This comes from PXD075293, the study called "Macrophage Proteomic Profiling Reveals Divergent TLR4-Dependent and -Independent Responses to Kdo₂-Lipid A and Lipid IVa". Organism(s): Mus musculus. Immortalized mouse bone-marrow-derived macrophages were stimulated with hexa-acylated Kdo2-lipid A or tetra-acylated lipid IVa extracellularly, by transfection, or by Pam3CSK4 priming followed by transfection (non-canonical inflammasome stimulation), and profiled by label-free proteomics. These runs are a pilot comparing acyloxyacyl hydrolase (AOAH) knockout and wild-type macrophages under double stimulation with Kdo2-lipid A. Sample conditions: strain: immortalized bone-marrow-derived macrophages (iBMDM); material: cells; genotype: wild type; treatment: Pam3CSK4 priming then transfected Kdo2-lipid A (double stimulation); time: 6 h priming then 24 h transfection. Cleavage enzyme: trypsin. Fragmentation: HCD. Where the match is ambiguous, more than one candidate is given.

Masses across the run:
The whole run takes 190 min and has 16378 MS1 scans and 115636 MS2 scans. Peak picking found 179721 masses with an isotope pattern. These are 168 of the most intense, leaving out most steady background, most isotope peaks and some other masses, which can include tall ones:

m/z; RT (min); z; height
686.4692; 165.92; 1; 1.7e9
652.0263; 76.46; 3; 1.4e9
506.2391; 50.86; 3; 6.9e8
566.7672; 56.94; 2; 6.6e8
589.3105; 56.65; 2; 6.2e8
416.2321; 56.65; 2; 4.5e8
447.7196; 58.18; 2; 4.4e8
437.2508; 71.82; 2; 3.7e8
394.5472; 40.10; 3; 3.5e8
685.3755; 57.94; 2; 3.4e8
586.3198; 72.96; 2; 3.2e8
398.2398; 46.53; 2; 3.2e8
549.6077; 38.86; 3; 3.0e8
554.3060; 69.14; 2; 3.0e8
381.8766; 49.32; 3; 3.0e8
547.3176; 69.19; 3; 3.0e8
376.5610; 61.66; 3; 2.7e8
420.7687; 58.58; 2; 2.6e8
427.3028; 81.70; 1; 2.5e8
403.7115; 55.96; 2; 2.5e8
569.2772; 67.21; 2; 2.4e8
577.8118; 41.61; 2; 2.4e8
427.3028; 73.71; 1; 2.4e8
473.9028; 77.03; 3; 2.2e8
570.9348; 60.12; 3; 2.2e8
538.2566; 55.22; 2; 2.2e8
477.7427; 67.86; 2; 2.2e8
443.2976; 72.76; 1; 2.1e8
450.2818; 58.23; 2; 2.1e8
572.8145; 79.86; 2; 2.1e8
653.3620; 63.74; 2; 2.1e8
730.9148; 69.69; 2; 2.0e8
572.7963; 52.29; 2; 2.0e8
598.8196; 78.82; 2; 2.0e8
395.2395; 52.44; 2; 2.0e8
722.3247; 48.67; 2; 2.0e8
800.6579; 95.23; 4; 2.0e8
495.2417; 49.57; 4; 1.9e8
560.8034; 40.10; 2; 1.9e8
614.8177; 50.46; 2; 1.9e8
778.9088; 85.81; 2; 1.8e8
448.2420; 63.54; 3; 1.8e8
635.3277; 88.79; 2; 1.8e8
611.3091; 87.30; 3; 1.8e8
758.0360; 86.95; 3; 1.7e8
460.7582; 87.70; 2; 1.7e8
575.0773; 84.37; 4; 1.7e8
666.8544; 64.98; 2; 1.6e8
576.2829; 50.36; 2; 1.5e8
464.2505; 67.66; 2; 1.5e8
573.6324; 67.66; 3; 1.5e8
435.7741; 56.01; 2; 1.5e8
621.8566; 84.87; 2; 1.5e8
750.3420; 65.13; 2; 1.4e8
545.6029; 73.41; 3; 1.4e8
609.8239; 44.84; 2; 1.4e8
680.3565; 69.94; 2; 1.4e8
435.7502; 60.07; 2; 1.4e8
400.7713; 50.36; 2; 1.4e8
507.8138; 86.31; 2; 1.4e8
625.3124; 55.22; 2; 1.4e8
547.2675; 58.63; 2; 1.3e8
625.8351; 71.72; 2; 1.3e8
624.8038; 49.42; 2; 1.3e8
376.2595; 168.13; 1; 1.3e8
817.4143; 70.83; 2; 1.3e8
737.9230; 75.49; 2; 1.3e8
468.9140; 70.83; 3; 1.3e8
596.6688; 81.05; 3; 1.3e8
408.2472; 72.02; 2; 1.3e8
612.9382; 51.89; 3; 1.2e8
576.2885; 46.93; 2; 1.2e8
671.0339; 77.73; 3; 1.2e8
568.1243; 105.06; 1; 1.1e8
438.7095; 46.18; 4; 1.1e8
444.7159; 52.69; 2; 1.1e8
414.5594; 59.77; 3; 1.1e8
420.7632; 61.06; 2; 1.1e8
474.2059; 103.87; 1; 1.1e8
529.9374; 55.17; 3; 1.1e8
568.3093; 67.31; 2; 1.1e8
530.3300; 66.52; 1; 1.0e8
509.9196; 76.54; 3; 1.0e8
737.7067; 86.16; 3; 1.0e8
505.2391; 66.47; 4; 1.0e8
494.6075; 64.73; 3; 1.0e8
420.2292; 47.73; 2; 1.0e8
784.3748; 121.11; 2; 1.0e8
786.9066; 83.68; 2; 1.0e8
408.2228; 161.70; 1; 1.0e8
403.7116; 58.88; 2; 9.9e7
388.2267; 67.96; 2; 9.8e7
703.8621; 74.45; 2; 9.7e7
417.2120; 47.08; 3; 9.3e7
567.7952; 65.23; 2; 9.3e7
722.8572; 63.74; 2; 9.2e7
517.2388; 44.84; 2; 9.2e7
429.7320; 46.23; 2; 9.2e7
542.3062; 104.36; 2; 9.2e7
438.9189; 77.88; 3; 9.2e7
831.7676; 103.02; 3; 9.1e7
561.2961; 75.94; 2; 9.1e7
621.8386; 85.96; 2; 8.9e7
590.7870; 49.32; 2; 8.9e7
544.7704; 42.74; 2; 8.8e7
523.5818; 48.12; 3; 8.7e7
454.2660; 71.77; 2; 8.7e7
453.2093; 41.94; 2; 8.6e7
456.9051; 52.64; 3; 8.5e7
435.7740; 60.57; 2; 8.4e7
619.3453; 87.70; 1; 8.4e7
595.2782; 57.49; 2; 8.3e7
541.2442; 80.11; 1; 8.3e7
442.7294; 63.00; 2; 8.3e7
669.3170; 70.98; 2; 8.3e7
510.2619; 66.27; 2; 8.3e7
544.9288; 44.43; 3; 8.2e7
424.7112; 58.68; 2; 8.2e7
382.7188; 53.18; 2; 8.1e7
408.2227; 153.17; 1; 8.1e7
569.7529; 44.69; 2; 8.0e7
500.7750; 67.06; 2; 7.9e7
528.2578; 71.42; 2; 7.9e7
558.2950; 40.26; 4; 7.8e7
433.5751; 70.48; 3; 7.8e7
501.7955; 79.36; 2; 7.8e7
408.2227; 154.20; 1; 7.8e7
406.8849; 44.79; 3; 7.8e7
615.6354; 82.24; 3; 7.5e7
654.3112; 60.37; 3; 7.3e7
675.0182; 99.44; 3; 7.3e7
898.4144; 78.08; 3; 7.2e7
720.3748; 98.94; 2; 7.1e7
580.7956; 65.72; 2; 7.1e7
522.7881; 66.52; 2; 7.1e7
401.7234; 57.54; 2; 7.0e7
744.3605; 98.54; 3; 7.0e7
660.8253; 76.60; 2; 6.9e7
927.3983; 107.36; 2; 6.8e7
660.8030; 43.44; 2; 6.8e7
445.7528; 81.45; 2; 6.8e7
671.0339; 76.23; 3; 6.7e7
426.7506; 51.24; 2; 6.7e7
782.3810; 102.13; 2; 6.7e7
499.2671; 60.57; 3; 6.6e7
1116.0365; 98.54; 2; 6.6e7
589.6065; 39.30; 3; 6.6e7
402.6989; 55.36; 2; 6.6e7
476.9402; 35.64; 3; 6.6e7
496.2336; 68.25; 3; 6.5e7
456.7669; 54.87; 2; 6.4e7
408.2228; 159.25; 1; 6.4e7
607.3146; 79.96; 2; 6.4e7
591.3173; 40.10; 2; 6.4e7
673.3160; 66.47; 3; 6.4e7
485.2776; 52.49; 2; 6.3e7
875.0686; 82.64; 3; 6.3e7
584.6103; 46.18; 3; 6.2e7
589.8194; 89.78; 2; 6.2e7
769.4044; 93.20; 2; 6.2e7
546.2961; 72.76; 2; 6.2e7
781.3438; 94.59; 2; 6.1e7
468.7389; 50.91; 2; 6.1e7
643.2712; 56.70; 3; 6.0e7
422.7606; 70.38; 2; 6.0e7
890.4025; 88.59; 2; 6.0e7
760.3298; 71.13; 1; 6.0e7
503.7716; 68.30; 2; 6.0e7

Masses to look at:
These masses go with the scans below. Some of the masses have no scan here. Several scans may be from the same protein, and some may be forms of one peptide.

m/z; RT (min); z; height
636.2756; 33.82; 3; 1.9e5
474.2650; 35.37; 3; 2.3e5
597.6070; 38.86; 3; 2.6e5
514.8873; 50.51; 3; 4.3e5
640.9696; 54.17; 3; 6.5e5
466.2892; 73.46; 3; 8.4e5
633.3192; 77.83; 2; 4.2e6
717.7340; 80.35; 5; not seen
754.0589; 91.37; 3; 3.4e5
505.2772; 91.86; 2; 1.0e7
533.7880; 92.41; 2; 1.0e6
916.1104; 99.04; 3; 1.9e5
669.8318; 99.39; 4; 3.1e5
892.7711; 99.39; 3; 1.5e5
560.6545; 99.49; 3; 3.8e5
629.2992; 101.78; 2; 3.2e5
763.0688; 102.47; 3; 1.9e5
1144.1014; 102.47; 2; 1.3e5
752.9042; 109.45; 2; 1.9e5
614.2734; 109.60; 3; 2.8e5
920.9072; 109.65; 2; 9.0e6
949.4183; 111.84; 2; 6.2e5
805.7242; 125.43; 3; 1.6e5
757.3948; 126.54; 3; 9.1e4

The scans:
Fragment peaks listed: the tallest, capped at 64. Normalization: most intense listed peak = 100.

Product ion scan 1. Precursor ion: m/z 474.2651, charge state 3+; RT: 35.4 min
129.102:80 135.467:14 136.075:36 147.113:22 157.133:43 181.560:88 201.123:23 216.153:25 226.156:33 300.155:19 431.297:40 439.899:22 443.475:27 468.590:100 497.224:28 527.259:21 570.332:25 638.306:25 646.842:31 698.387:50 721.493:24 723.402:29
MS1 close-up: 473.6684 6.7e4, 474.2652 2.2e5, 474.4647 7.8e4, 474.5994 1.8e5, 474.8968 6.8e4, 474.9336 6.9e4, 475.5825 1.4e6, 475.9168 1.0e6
Labelled peaks:
mz,ion
147.11,y(1) +K
431.30,y(4) +GVK
216.15,y(4)^2+
723.40,y(6) +YE
646.84,y(11)^2+
570.33,b(5)
698.39,b(6) +Q
129.10,y(1)-H2O
468.59,prec-NH3^3+
136.08,immonium Y
Putative peptide: KQALEQYEGVKK (confidence 90%)

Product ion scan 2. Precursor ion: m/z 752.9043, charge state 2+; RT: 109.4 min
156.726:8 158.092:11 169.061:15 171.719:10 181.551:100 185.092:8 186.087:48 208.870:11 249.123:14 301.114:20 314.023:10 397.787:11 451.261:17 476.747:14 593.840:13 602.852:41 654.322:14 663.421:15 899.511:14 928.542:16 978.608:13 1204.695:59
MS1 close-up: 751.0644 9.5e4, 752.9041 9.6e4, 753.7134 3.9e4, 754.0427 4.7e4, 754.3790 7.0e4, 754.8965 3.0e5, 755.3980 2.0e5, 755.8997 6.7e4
Labelled peaks:
mz,ion
451.26,y(3) +YLR
663.42,y(5) +LV
978.61,y(8) +TTL
1204.70,y(10) +PE
602.85,y(10)^2+
186.09,b(2) +NA
301.11,b(3) +D
593.84,y(10)-H2O^2+
169.06,b(2)-NH3
158.09,a(2)
Putative peptide: NADPETTLLVYLR (confidence 90%)

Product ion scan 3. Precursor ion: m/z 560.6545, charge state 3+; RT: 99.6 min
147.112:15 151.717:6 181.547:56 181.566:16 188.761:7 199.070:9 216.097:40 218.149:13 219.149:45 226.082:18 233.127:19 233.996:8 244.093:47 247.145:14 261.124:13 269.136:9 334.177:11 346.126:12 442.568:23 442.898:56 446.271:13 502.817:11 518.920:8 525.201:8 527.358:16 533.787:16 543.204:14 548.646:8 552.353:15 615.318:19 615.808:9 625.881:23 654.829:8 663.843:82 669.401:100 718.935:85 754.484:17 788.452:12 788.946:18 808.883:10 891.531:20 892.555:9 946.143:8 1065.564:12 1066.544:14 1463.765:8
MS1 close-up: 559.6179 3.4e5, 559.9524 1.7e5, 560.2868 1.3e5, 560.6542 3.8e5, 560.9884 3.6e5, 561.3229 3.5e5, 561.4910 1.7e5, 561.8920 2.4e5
Labelled peaks:
mz,ion
147.11,y(1) +K
218.15,y(2) +A
527.36,y(5) +PVL
754.48,y(7) +NL
891.53,y(8) +H
446.27,y(8)^2+
502.82,y(9)^2+ +I
552.35,y(10)^2+ +V
625.88,y(11)^2+ +F
669.40,y(12)^2+ +S
718.94,y(13)^2+ +V
244.09,b(2) +NE
226.08,b(2)-H2O
216.10,a(2)
219.15,internal FV-CO
247.15,internal FV
334.18,internal VSF
Putative peptide: NEVSFVIHNLPVLAK (confidence 99%)

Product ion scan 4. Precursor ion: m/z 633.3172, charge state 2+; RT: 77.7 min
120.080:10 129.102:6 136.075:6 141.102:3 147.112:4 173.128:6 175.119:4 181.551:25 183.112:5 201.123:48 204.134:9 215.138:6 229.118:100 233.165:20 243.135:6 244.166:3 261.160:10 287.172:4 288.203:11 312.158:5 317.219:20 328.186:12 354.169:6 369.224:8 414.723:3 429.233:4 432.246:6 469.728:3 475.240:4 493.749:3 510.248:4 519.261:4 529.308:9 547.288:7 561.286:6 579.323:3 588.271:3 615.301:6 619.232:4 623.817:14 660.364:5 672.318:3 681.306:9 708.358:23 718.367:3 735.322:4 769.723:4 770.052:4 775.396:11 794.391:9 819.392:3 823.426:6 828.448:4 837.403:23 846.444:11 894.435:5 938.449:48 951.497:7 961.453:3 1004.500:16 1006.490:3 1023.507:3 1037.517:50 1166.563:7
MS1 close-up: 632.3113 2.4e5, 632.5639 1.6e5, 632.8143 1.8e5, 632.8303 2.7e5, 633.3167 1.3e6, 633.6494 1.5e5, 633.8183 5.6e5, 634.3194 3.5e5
Labelled peaks:
mz,ion
204.13,y(1) +K[Carbamidomethyl]
317.22,y(2) +I
432.25,y(3) +D
561.29,y(4) +E
708.36,y(5) +F
837.40,y(6) +E
938.45,y(7) +T
469.73,y(7)^2+
1037.52,y(8) +V
519.26,y(8)^2+
1166.56,y(9) +E
229.12,b(2) +VE
328.19,b(3) +V
429.23,b(4) +T
819.39,y(6)-H2O
201.12,a(2)
120.08,immonium F
Putative peptide: VEVTEFEDIK[Carbamidomethyl] (confidence 50%); else VEVTEFED[Carbamidomethyl]IK (confidence 5%)
Positional isomers that this scan does not fully resolve.

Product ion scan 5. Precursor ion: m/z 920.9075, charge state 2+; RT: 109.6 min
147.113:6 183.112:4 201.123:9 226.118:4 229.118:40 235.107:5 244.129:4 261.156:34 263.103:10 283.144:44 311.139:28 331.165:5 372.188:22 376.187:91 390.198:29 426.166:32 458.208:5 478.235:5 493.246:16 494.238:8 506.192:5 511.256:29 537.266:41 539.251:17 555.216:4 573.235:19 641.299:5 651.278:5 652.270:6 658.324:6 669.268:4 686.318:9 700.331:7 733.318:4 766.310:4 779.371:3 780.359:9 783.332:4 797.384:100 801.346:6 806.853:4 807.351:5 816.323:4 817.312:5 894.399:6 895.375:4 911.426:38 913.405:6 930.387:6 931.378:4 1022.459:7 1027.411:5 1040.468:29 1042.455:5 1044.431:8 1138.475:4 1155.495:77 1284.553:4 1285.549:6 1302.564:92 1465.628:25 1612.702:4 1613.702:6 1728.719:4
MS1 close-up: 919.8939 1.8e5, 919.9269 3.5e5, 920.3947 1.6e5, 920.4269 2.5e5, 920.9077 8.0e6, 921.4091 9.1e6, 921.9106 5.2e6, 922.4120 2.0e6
Labelled peaks:
mz,ion
147.11,y(1) +K
261.16,y(2) +N
390.20,y(3) +E
537.27,y(4) +F
700.33,y(5) +Y
797.38,y(6) +P
911.43,y(7) +N
1040.47,y(8) +E
1155.50,y(9) +D
1302.56,y(10) +F
1465.63,y(11) +Y
733.32,y(11)^2+
1612.70,y(12) +F
806.85,y(12)^2+
229.12,b(2) +ID
376.19,b(3) +F
539.25,b(4) +Y
686.32,b(5) +F
801.35,b(6) +D
930.39,b(7) +E
1044.43,b(8) +N
244.13,y(2)-NH3
372.19,y(3)-H2O
779.37,y(6)-H2O
780.36,y(6)-NH3
894.40,y(7)-NH3
1022.46,y(8)-H2O
1138.48,y(9)-NH3
1284.55,y(10)-H2O
1285.55,y(10)-NH3
783.33,b(6)-H2O
1027.41,b(8)-NH3
201.12,a(2)
511.26,a(4)
658.32,a(5)
235.11,internal DF-CO
263.10,internal DF
283.14,internal FY-CO
311.14,internal FY
426.17,internal DFY
458.21,internal FYF
506.19,internal FDEN
573.24,internal DFYF
651.28,internal PYFEN
807.35,y(12)^2+ isotope
1613.70,y(12) isotope
Putative peptide: IDFYFDENPYFENK (confidence 99%)

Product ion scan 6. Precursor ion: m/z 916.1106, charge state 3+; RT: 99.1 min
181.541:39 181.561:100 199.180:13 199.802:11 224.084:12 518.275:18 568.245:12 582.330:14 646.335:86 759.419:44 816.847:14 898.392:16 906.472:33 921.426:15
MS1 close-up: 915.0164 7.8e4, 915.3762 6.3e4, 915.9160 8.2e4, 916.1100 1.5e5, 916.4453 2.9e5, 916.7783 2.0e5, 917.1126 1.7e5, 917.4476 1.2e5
Labelled peaks:
mz,ion
518.28,y(4)
646.34,y(6) +GA
759.42,y(7) +L
906.47,y(8) +F
199.18,a(2)
Putative peptide: LLESLQENHFQEDEQFLGAVM[Oxidation]PR (confidence 35%); else LLESLQENHFQEDEQFLGAVMP[Oxidation]R (confidence 5%)
Positional isomers that this scan does not fully resolve.

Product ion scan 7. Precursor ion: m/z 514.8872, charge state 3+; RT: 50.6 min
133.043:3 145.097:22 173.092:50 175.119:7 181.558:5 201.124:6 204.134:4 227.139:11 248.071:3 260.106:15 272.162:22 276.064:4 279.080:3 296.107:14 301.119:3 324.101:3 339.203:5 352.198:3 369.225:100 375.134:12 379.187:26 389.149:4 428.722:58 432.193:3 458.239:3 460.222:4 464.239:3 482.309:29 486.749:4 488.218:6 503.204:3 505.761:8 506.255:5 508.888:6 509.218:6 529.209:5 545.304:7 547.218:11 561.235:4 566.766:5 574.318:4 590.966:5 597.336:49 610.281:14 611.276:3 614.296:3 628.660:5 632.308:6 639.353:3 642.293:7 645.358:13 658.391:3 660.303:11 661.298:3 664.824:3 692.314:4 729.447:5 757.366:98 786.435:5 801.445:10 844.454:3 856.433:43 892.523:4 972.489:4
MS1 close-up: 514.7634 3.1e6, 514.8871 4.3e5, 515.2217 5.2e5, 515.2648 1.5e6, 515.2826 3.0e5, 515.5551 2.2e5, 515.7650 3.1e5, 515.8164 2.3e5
Labelled peaks:
mz,ion
204.13,y(1) +K[Carbamidomethyl]
639.35,y(5)
458.24,y(7)^2+ +EF
972.49,y(8) +G
486.75,y(8)^2+
566.77,y(9)^2+ +C[Carbamidomethyl]
610.28,y(10)^2+ +S
324.10,b(2) +C[Carbamidomethyl]Y
133.04,a(1)
296.11,a(2)
508.89,prec-H2O^3+
Putative peptide: C[Carbamidomethyl]YSC[Carbamidomethyl]GEFGHIQK[Carbamidomethyl] (confidence 25%); else C[Carbamidomethyl]YSC[Carbamidomethyl]GEFGH[Carbamidomethyl]IQK (confidence 10%)
Positional isomers that this scan does not fully resolve.

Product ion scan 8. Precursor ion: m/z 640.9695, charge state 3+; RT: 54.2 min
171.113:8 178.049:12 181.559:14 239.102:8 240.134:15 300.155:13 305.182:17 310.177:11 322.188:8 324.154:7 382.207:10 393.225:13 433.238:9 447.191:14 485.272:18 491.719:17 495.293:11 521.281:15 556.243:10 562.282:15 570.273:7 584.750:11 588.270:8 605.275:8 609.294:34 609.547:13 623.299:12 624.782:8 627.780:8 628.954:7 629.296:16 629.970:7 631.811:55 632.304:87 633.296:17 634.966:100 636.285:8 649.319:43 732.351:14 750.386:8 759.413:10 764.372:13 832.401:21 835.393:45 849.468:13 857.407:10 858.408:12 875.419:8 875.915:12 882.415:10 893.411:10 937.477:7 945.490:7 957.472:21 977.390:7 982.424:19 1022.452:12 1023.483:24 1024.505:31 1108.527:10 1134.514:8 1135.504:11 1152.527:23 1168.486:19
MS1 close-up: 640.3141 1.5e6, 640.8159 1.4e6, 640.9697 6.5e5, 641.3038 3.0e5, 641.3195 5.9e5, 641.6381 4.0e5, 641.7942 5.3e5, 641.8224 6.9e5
Labelled peaks:
mz,ion
322.19,y(2) +FR
393.23,y(3) +A
521.28,y(4) +Q
764.37,y(6) +DQ
893.41,y(7) +E
1022.45,y(8) +E
624.78,y(10)^2+ +PE
732.35,y(12)^2+ +KS
832.40,y(14)^2+ +SL
632.30,y(5)-NH3
882.42,b(8)-NH3
570.27,b(10)-H2O^2+
627.78,b(11)-H2O^2+
634.97,prec-H2O^3+
Putative peptide: QESLKSPEEEDQQAFR (confidence 99%)
Further peaks fit a co-eluting peptide: LGEM[Oxidation]WSEQSAK, 2+, precursor 641.29. Ions: b(2) 171.11, b(3) 300.16, y(3) 305.18, y(4) 433.24, b(4) 447.19, y(5) 562.28, y(6) 649.32, y(7) 835.39

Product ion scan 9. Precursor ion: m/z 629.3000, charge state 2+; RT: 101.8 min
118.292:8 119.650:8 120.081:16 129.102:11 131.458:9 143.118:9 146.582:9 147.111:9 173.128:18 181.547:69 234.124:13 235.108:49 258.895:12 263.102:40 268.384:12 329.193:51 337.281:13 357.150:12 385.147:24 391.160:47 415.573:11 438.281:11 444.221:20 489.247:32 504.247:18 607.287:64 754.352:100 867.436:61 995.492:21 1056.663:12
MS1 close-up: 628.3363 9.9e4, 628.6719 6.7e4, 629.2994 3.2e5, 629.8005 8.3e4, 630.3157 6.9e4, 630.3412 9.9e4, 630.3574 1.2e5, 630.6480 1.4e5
Labelled peaks:
mz,ion
329.19,y(3) +GPR
444.22,y(4) +D
607.29,y(5) +Y
754.35,y(6) +F
867.44,y(7) +L
995.49,y(8) +Q
263.10,b(2) +DF
391.16,b(3) +Q
504.25,b(4) +L
489.25,y(8)-H2O^2+
235.11,a(2)
120.08,immonium F
Putative peptide: DFQLFYDGPR (confidence 99%)

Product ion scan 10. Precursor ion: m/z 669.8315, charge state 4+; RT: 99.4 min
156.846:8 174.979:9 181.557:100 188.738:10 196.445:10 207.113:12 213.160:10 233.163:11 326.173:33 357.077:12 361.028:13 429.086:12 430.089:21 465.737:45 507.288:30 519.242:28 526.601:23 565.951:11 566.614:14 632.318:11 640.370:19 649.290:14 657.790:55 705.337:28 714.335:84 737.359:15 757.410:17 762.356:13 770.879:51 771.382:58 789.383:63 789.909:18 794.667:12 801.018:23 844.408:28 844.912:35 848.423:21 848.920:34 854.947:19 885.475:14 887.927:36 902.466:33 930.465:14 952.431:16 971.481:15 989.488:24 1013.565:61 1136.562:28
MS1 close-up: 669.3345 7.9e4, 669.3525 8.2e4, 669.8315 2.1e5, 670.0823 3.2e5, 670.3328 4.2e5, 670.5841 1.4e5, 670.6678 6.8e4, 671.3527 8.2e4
Labelled peaks:
mz,ion
952.43,y(7)
657.79,y(10)^2+ +TNF
714.34,y(11)^2+ +I
770.88,y(12)^2+ +L
844.41,y(13)^2+ +F
887.93,y(14)^2+ +S
789.38,b(7)
902.47,b(8) +I
989.49,b(9) +S
1136.56,b(10) +F
649.29,y(10)-NH3^2+
705.34,y(11)-H2O^2+
762.36,y(12)-NH3^2+
771.38,b(7)-H2O
971.48,b(9)-H2O
326.17,internal PVE
844.91,y(13)^2+ isotope
Putative peptide: KPVEGYDISFLITNFHTEQM[Oxidation]YK (confidence 90%)

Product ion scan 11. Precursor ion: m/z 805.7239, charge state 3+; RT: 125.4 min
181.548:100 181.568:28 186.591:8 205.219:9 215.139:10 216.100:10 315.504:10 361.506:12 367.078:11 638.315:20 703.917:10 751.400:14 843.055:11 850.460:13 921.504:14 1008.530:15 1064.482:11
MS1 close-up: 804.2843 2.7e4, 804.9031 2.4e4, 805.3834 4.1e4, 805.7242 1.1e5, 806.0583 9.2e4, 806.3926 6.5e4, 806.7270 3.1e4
Labelled peaks:
mz,ion
638.32,y(5)
751.40,y(6) +L
850.46,y(7) +V
921.50,y(8) +A
1008.53,y(9) +S
215.14,b(2) +LT
1064.48,b(9)
Putative peptide: LTEDDETFLSANASAVLSQFEK (confidence 90%)

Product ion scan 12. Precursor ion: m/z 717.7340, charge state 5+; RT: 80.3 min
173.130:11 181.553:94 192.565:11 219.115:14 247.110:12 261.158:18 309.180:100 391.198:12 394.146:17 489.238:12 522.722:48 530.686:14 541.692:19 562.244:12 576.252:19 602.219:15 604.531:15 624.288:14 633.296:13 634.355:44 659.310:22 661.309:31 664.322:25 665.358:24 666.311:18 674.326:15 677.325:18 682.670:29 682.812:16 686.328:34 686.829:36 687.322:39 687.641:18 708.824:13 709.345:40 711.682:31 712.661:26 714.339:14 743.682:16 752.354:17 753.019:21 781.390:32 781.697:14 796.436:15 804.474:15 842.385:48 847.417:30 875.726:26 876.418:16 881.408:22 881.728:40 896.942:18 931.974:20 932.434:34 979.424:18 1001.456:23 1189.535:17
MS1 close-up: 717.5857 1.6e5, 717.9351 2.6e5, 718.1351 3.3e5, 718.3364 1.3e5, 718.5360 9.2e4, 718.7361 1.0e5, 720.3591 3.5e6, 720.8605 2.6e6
Labelled peaks:
mz,ion
261.16,y(2) +NK
634.36,y(5) +PYL
781.39,y(6) +M[Oxidation]
391.20,y(6)^2+
1001.46,y(8) +GY
686.33,b(12)^2+
752.35,b(20)^3+
677.33,b(12)-H2O^2+
714.34,prec-NH3^5+
686.83,b(12)^2+ isotope
Putative peptide: VPHDPVALEEHFRDDDEGPVSNQGYM[Oxidation]PYLNK (confidence 60%)

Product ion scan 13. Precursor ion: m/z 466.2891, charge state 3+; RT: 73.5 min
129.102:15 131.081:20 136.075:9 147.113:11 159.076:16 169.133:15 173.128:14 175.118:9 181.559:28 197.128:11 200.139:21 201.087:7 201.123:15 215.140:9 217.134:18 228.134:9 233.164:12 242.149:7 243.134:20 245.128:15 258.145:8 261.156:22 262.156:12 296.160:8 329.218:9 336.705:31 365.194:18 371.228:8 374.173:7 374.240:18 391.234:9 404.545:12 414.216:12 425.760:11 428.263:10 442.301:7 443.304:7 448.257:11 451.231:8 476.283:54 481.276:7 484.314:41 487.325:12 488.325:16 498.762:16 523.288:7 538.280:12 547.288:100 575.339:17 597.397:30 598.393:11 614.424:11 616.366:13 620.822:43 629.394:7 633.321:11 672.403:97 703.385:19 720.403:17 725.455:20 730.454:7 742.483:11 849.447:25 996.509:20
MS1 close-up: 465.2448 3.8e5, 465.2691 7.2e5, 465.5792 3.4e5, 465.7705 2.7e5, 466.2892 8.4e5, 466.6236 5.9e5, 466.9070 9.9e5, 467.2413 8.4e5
Labelled peaks:
mz,ion
175.12,y(1) +R
476.28,y(4) +TIS
672.40,y(6) +PV
336.71,y(6)^2+
258.15,b(2) +KE
371.23,b(3) +L
484.31,b(4) +L
597.40,b(5) +L
725.46,b(6) +Q
245.13,y(2)-NH3
Putative peptide: KELLLQPVTISR (confidence 99%)

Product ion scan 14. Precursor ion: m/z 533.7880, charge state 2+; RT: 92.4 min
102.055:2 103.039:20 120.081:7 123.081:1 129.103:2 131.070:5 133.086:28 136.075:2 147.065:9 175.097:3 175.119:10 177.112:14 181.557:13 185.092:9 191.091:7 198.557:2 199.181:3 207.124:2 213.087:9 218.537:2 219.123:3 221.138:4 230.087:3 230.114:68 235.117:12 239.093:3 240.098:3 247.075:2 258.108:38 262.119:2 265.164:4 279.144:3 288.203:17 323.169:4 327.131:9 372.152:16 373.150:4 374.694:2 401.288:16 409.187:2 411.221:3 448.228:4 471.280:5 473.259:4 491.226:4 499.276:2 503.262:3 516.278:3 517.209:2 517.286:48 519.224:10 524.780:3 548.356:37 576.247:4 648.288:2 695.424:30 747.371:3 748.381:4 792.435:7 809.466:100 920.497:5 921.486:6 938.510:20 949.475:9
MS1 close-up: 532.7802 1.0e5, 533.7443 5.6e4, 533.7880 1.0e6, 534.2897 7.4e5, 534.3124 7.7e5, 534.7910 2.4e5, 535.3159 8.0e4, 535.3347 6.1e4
Labelled peaks:
mz,ion
175.12,y(1) +R
288.20,y(2) +L
401.29,y(3) +I
548.36,y(4) +F
695.42,y(5) +F
809.47,y(6) +N
938.51,y(7) +E
258.11,b(2) +[Carbamidomethyl]-AE
372.15,b(3) +N
519.22,b(4) +F
792.44,y(6)-NH3
920.50,y(7)-H2O
921.49,y(7)-NH3
240.10,b(2)-H2O
230.11,a(2)
491.23,a(4)
524.78,prec-H2O^2+
262.12,internal NF
409.19,internal NFF
102.06,immonium E
120.08,immonium F
Putative peptide: [Carbamidomethyl]-AENFFILR (confidence 85%)

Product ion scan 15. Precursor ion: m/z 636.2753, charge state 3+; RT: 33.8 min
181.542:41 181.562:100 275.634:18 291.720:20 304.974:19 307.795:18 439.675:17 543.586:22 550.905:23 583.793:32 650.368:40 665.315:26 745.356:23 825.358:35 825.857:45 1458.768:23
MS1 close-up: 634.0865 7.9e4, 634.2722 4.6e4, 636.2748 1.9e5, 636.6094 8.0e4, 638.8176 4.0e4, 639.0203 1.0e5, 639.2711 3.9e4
Labelled peaks:
mz,ion
650.37,y(6)
583.79,y(10)^2+
665.32,y(11)^2+ +Y
745.36,y(12)^2+ +C[Carbamidomethyl]
825.36,y(13)^2+ +C[Carbamidomethyl]
825.86,y(13)^2+ isotope
Putative peptide: EQC[Carbamidomethyl]C[Carbamidomethyl]YNC[Carbamidomethyl]GK[Carbamidomethyl]PGHLAR (confidence 40%)

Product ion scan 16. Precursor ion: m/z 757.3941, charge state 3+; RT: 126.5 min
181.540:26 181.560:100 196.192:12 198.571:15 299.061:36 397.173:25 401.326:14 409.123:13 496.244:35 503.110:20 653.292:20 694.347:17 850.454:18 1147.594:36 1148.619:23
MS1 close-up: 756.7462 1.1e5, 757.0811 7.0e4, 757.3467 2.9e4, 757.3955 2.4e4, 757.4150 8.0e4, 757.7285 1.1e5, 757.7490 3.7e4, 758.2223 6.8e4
Labelled peaks:
mz,ion
694.35,y(6)
850.45,y(8) +GV
1147.59,y(11) +PSL
397.17,b(4)
496.24,b(5) +V
Putative peptide: [Gln->pyro-Glu]-QADVVVAEVTQPSLGVGYELGR (confidence 60%)

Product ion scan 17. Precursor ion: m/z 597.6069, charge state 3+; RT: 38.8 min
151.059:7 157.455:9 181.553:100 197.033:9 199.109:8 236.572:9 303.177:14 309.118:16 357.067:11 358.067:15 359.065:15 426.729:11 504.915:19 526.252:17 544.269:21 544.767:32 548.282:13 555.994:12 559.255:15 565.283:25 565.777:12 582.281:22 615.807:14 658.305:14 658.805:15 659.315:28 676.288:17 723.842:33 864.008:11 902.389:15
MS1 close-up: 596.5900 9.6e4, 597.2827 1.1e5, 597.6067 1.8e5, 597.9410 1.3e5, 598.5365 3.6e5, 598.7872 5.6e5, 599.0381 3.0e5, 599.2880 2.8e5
Labelled peaks:
mz,ion
303.18,y(2) +QR
676.29,y(5) +EED
902.39,y(7) +PE
559.26,y(9)^2+ +KS
615.81,y(10)^2+ +L
659.32,y(11)^2+ +S
723.84,y(12)^2+ +E
Putative peptide: ESQESLKSPEEEDQR (confidence 99%)

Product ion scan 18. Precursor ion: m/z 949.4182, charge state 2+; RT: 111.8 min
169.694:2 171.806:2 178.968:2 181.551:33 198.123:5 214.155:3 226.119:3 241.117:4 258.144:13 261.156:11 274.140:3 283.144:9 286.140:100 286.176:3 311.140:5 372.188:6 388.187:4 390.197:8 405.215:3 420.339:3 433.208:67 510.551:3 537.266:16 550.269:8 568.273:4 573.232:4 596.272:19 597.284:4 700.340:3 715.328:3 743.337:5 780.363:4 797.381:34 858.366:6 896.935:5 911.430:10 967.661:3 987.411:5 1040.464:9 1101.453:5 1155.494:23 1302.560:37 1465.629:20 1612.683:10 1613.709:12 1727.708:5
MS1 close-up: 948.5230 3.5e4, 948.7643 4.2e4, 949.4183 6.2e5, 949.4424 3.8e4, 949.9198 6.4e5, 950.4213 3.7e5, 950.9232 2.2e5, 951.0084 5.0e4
Relative to scan 5, the neutral mass is about 57.02 Da heavier. The peaks in common include that scan's y(4), y(6), y(7), y(8), y(9), y(10), y(11) and y(12). Shifted by that mass: scan 5's b(2) to 286.14, b(3) to 433.21, b(4) to 596.27, b(5) to 743.34, b(6) to 858.37.
Labelled peaks:
mz,ion
261.16,y(2) +NK
390.20,y(3) +E
537.27,y(4) +F
797.38,y(6) +PY
911.43,y(7) +N
1040.46,y(8) +E
1155.49,y(9) +D
1302.56,y(10) +F
1465.63,y(11) +Y
1612.68,y(12) +F
1727.71,y(13) +D
286.14,b(2) +[Carbamidomethyl]-ID
433.21,b(3) +F
596.27,b(4) +Y
743.34,b(5) +F
858.37,b(6) +D
987.41,b(7) +E
1101.45,b(8) +N
372.19,y(3)-H2O
780.36,y(6)-NH3
258.14,a(2)
405.22,a(3)
568.27,a(4)
283.14,internal FY-CO
311.14,internal FY
573.23,internal DFYF
Putative peptide: [Carbamidomethyl]-IDFYFDENPYFENK (confidence 85%)

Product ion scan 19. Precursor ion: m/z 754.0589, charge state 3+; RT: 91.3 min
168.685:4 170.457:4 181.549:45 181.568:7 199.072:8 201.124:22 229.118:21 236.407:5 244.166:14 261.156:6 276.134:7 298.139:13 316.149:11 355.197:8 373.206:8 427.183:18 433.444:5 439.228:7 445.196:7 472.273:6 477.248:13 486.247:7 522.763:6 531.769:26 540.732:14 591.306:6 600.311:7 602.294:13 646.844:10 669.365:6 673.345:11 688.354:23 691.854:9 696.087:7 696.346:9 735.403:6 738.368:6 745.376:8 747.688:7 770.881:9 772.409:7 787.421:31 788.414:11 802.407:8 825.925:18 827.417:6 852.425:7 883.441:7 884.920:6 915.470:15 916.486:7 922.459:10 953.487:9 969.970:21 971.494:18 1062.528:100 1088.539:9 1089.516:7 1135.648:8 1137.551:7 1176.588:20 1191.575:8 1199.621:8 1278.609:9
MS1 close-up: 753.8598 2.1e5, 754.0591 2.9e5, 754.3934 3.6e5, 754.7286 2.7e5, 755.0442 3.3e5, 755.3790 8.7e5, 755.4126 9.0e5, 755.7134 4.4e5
Labelled peaks:
mz,ion
244.17,y(2) +PK
373.21,y(3) +E
472.27,y(4) +V
688.35,y(6) +SE
787.42,y(7) +V
915.47,y(8) +Q
1062.53,y(9) +F
531.77,y(9)^2+
1176.59,y(10) +N
669.37,b(6)
971.49,b(9) +SNT
486.25,b(9)^2+
673.35,b(12)^2+ +LNF
355.20,y(3)-H2O
522.76,y(9)-H2O^2+
852.43,b(8)-H2O
953.49,b(9)-H2O
477.25,b(9)-H2O^2+
591.31,b(11)-NH3^2+
201.12,internal EV-CO
229.12,internal EV
276.13,internal FQ
298.14,internal VSE-H2O
316.15,internal VSE
Putative peptide: AALHLYSNTLNFQVSEVEPK (confidence 99%)

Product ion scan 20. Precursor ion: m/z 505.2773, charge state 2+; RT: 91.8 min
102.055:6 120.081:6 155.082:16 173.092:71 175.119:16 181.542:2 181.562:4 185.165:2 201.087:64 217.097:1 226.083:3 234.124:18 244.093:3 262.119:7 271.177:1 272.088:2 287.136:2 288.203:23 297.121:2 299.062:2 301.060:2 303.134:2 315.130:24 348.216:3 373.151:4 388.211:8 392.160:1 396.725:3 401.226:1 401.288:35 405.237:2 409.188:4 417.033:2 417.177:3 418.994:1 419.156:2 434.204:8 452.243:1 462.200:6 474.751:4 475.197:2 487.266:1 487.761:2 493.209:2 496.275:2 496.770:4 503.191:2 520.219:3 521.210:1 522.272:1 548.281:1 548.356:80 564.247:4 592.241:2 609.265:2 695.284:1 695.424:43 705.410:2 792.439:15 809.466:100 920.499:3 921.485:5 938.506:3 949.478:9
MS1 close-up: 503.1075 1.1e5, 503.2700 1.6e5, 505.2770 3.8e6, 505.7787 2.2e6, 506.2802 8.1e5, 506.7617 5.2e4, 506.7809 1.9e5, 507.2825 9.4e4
Compared with scan 14, this peptide measures about 57.02 Da lighter. The peaks in common include that scan's y(1), y(2), y(3), y(4), y(5), y(6) and y(7). Moved by the same mass: that scan's b(2) to 201.09, b(3) to 315.13, b(4) to 462.20.
Labelled peaks:
mz,ion
175.12,y(1) +R
288.20,y(2) +L
401.29,y(3) +I
548.36,y(4) +F
695.42,y(5) +F
348.22,y(5)^2+
809.47,y(6) +N
405.24,y(6)^2+
938.51,y(7) +E
201.09,b(2) +AE
315.13,b(3) +N
462.20,b(4) +F
609.27,b(5) +F
271.18,y(2)-NH3
792.44,y(6)-NH3
396.73,y(6)-NH3^2+
920.50,y(7)-H2O
921.49,y(7)-NH3
297.12,b(3)-H2O
592.24,b(5)-NH3
173.09,a(2)
287.14,a(3)
434.20,a(4)
496.28,prec-H2O^2+
226.08,internal EN-H2O
234.12,internal NF-CO
244.09,internal EN
262.12,internal NF
409.19,internal NFF
522.27,internal NFFI
102.06,immonium E
120.08,immonium F
Putative peptide: AENFFILR (confidence 99%)

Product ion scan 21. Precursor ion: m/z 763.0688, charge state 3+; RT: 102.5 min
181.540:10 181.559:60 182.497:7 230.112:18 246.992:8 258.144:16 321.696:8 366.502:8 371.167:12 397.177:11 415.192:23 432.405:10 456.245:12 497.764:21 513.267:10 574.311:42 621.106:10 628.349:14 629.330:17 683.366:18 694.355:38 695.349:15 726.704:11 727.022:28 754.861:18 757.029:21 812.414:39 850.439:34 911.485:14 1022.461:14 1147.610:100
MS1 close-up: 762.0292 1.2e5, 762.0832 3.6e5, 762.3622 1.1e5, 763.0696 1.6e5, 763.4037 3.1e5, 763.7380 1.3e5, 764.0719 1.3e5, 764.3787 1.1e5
Labelled peaks:
mz,ion
694.36,y(6)
850.44,y(8) +GV
1147.61,y(11) +PSL
574.31,y(11)^2+
513.27,b(5)
683.37,b(7) +VA
812.41,b(8) +E
911.49,b(9) +V
629.33,y(12)-H2O^2+
397.18,b(4)-NH3
230.11,internal TQ
258.14,internal SLG
Putative peptide: QADVVVAEVTQPSLGVGYELGR (confidence 90%)

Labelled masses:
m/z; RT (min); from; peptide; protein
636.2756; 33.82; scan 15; EQC[Carbamidomethyl]C[Carbamidomethyl]YNC[Carbamidomethyl]GK[Carbamidomethyl]PGHLAR (only a guess); Cnbp, if the peptide is right
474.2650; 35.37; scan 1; KQALEQYEGVKK; Swap70
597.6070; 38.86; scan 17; ESQESLKSPEEEDQR; Nes
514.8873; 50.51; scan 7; C[Carbamidomethyl]YSC[Carbamidomethyl]GEFGHIQK[Carbamidomethyl] (only a guess); Cnbp, if the peptide is right
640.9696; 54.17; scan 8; QESLKSPEEEDQQAFR; Nes
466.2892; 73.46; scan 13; KELLLQPVTISR; Arpc4
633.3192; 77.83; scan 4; VEVTEFEDIK[Carbamidomethyl] (only a guess); Set, if the peptide is right
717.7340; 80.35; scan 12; VPHDPVALEEHFRDDDEGPVSNQGYM[Oxidation]PYLNK (uncertain); Swap70, if the peptide is right
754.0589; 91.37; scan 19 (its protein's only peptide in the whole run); AALHLYSNTLNFQVSEVEPK; Naa11 (rests on one peptide)
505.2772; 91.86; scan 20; AENFFILR; Arpc4
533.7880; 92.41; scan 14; [Carbamidomethyl]-AENFFILR; Arpc4
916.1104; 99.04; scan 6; LLESLQENHFQEDEQFLGAVM[Oxidation]PR (only a guess); Sephs1, if the peptide is right
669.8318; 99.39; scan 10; KPVEGYDISFLITNFHTEQM[Oxidation]YK; Arpc4
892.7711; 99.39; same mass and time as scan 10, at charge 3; KPVEGYDISFLITNFHTEQM[Oxidation]YK; Arpc4
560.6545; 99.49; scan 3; NEVSFVIHNLPVLAK; Sephs1
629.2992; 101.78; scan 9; DFQLFYDGPR; Irf5
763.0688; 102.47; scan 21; QADVVVAEVTQPSLGVGYELGR; Dnph1
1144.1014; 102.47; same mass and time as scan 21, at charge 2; QADVVVAEVTQPSLGVGYELGR; Dnph1
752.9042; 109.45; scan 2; NADPETTLLVYLR; Xdh
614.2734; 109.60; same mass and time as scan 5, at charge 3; IDFYFDENPYFENK; Set
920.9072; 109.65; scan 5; IDFYFDENPYFENK; Set
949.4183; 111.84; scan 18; [Carbamidomethyl]-IDFYFDENPYFENK; Set
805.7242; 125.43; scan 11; LTEDDETFLSANASAVLSQFEK; Lzic
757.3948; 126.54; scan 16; [Gln->pyro-Glu]-QADVVVAEVTQPSLGVGYELGR (uncertain); Dnph1, if the peptide is right

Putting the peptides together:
- Scans 8 and 17: 2 peptides of Nestin (Nes, Q6P5H2). These scans cover residues 726-741 and 812-826 of its 1864 residues.
- Scans 10, 13, 14 and 20: 3 peptides of Actin-related protein 2/3 complex subunit 4 (Arpc4, P59999). These scans cover residues 44-55, 98-105 and 107-128 of its 168 residues.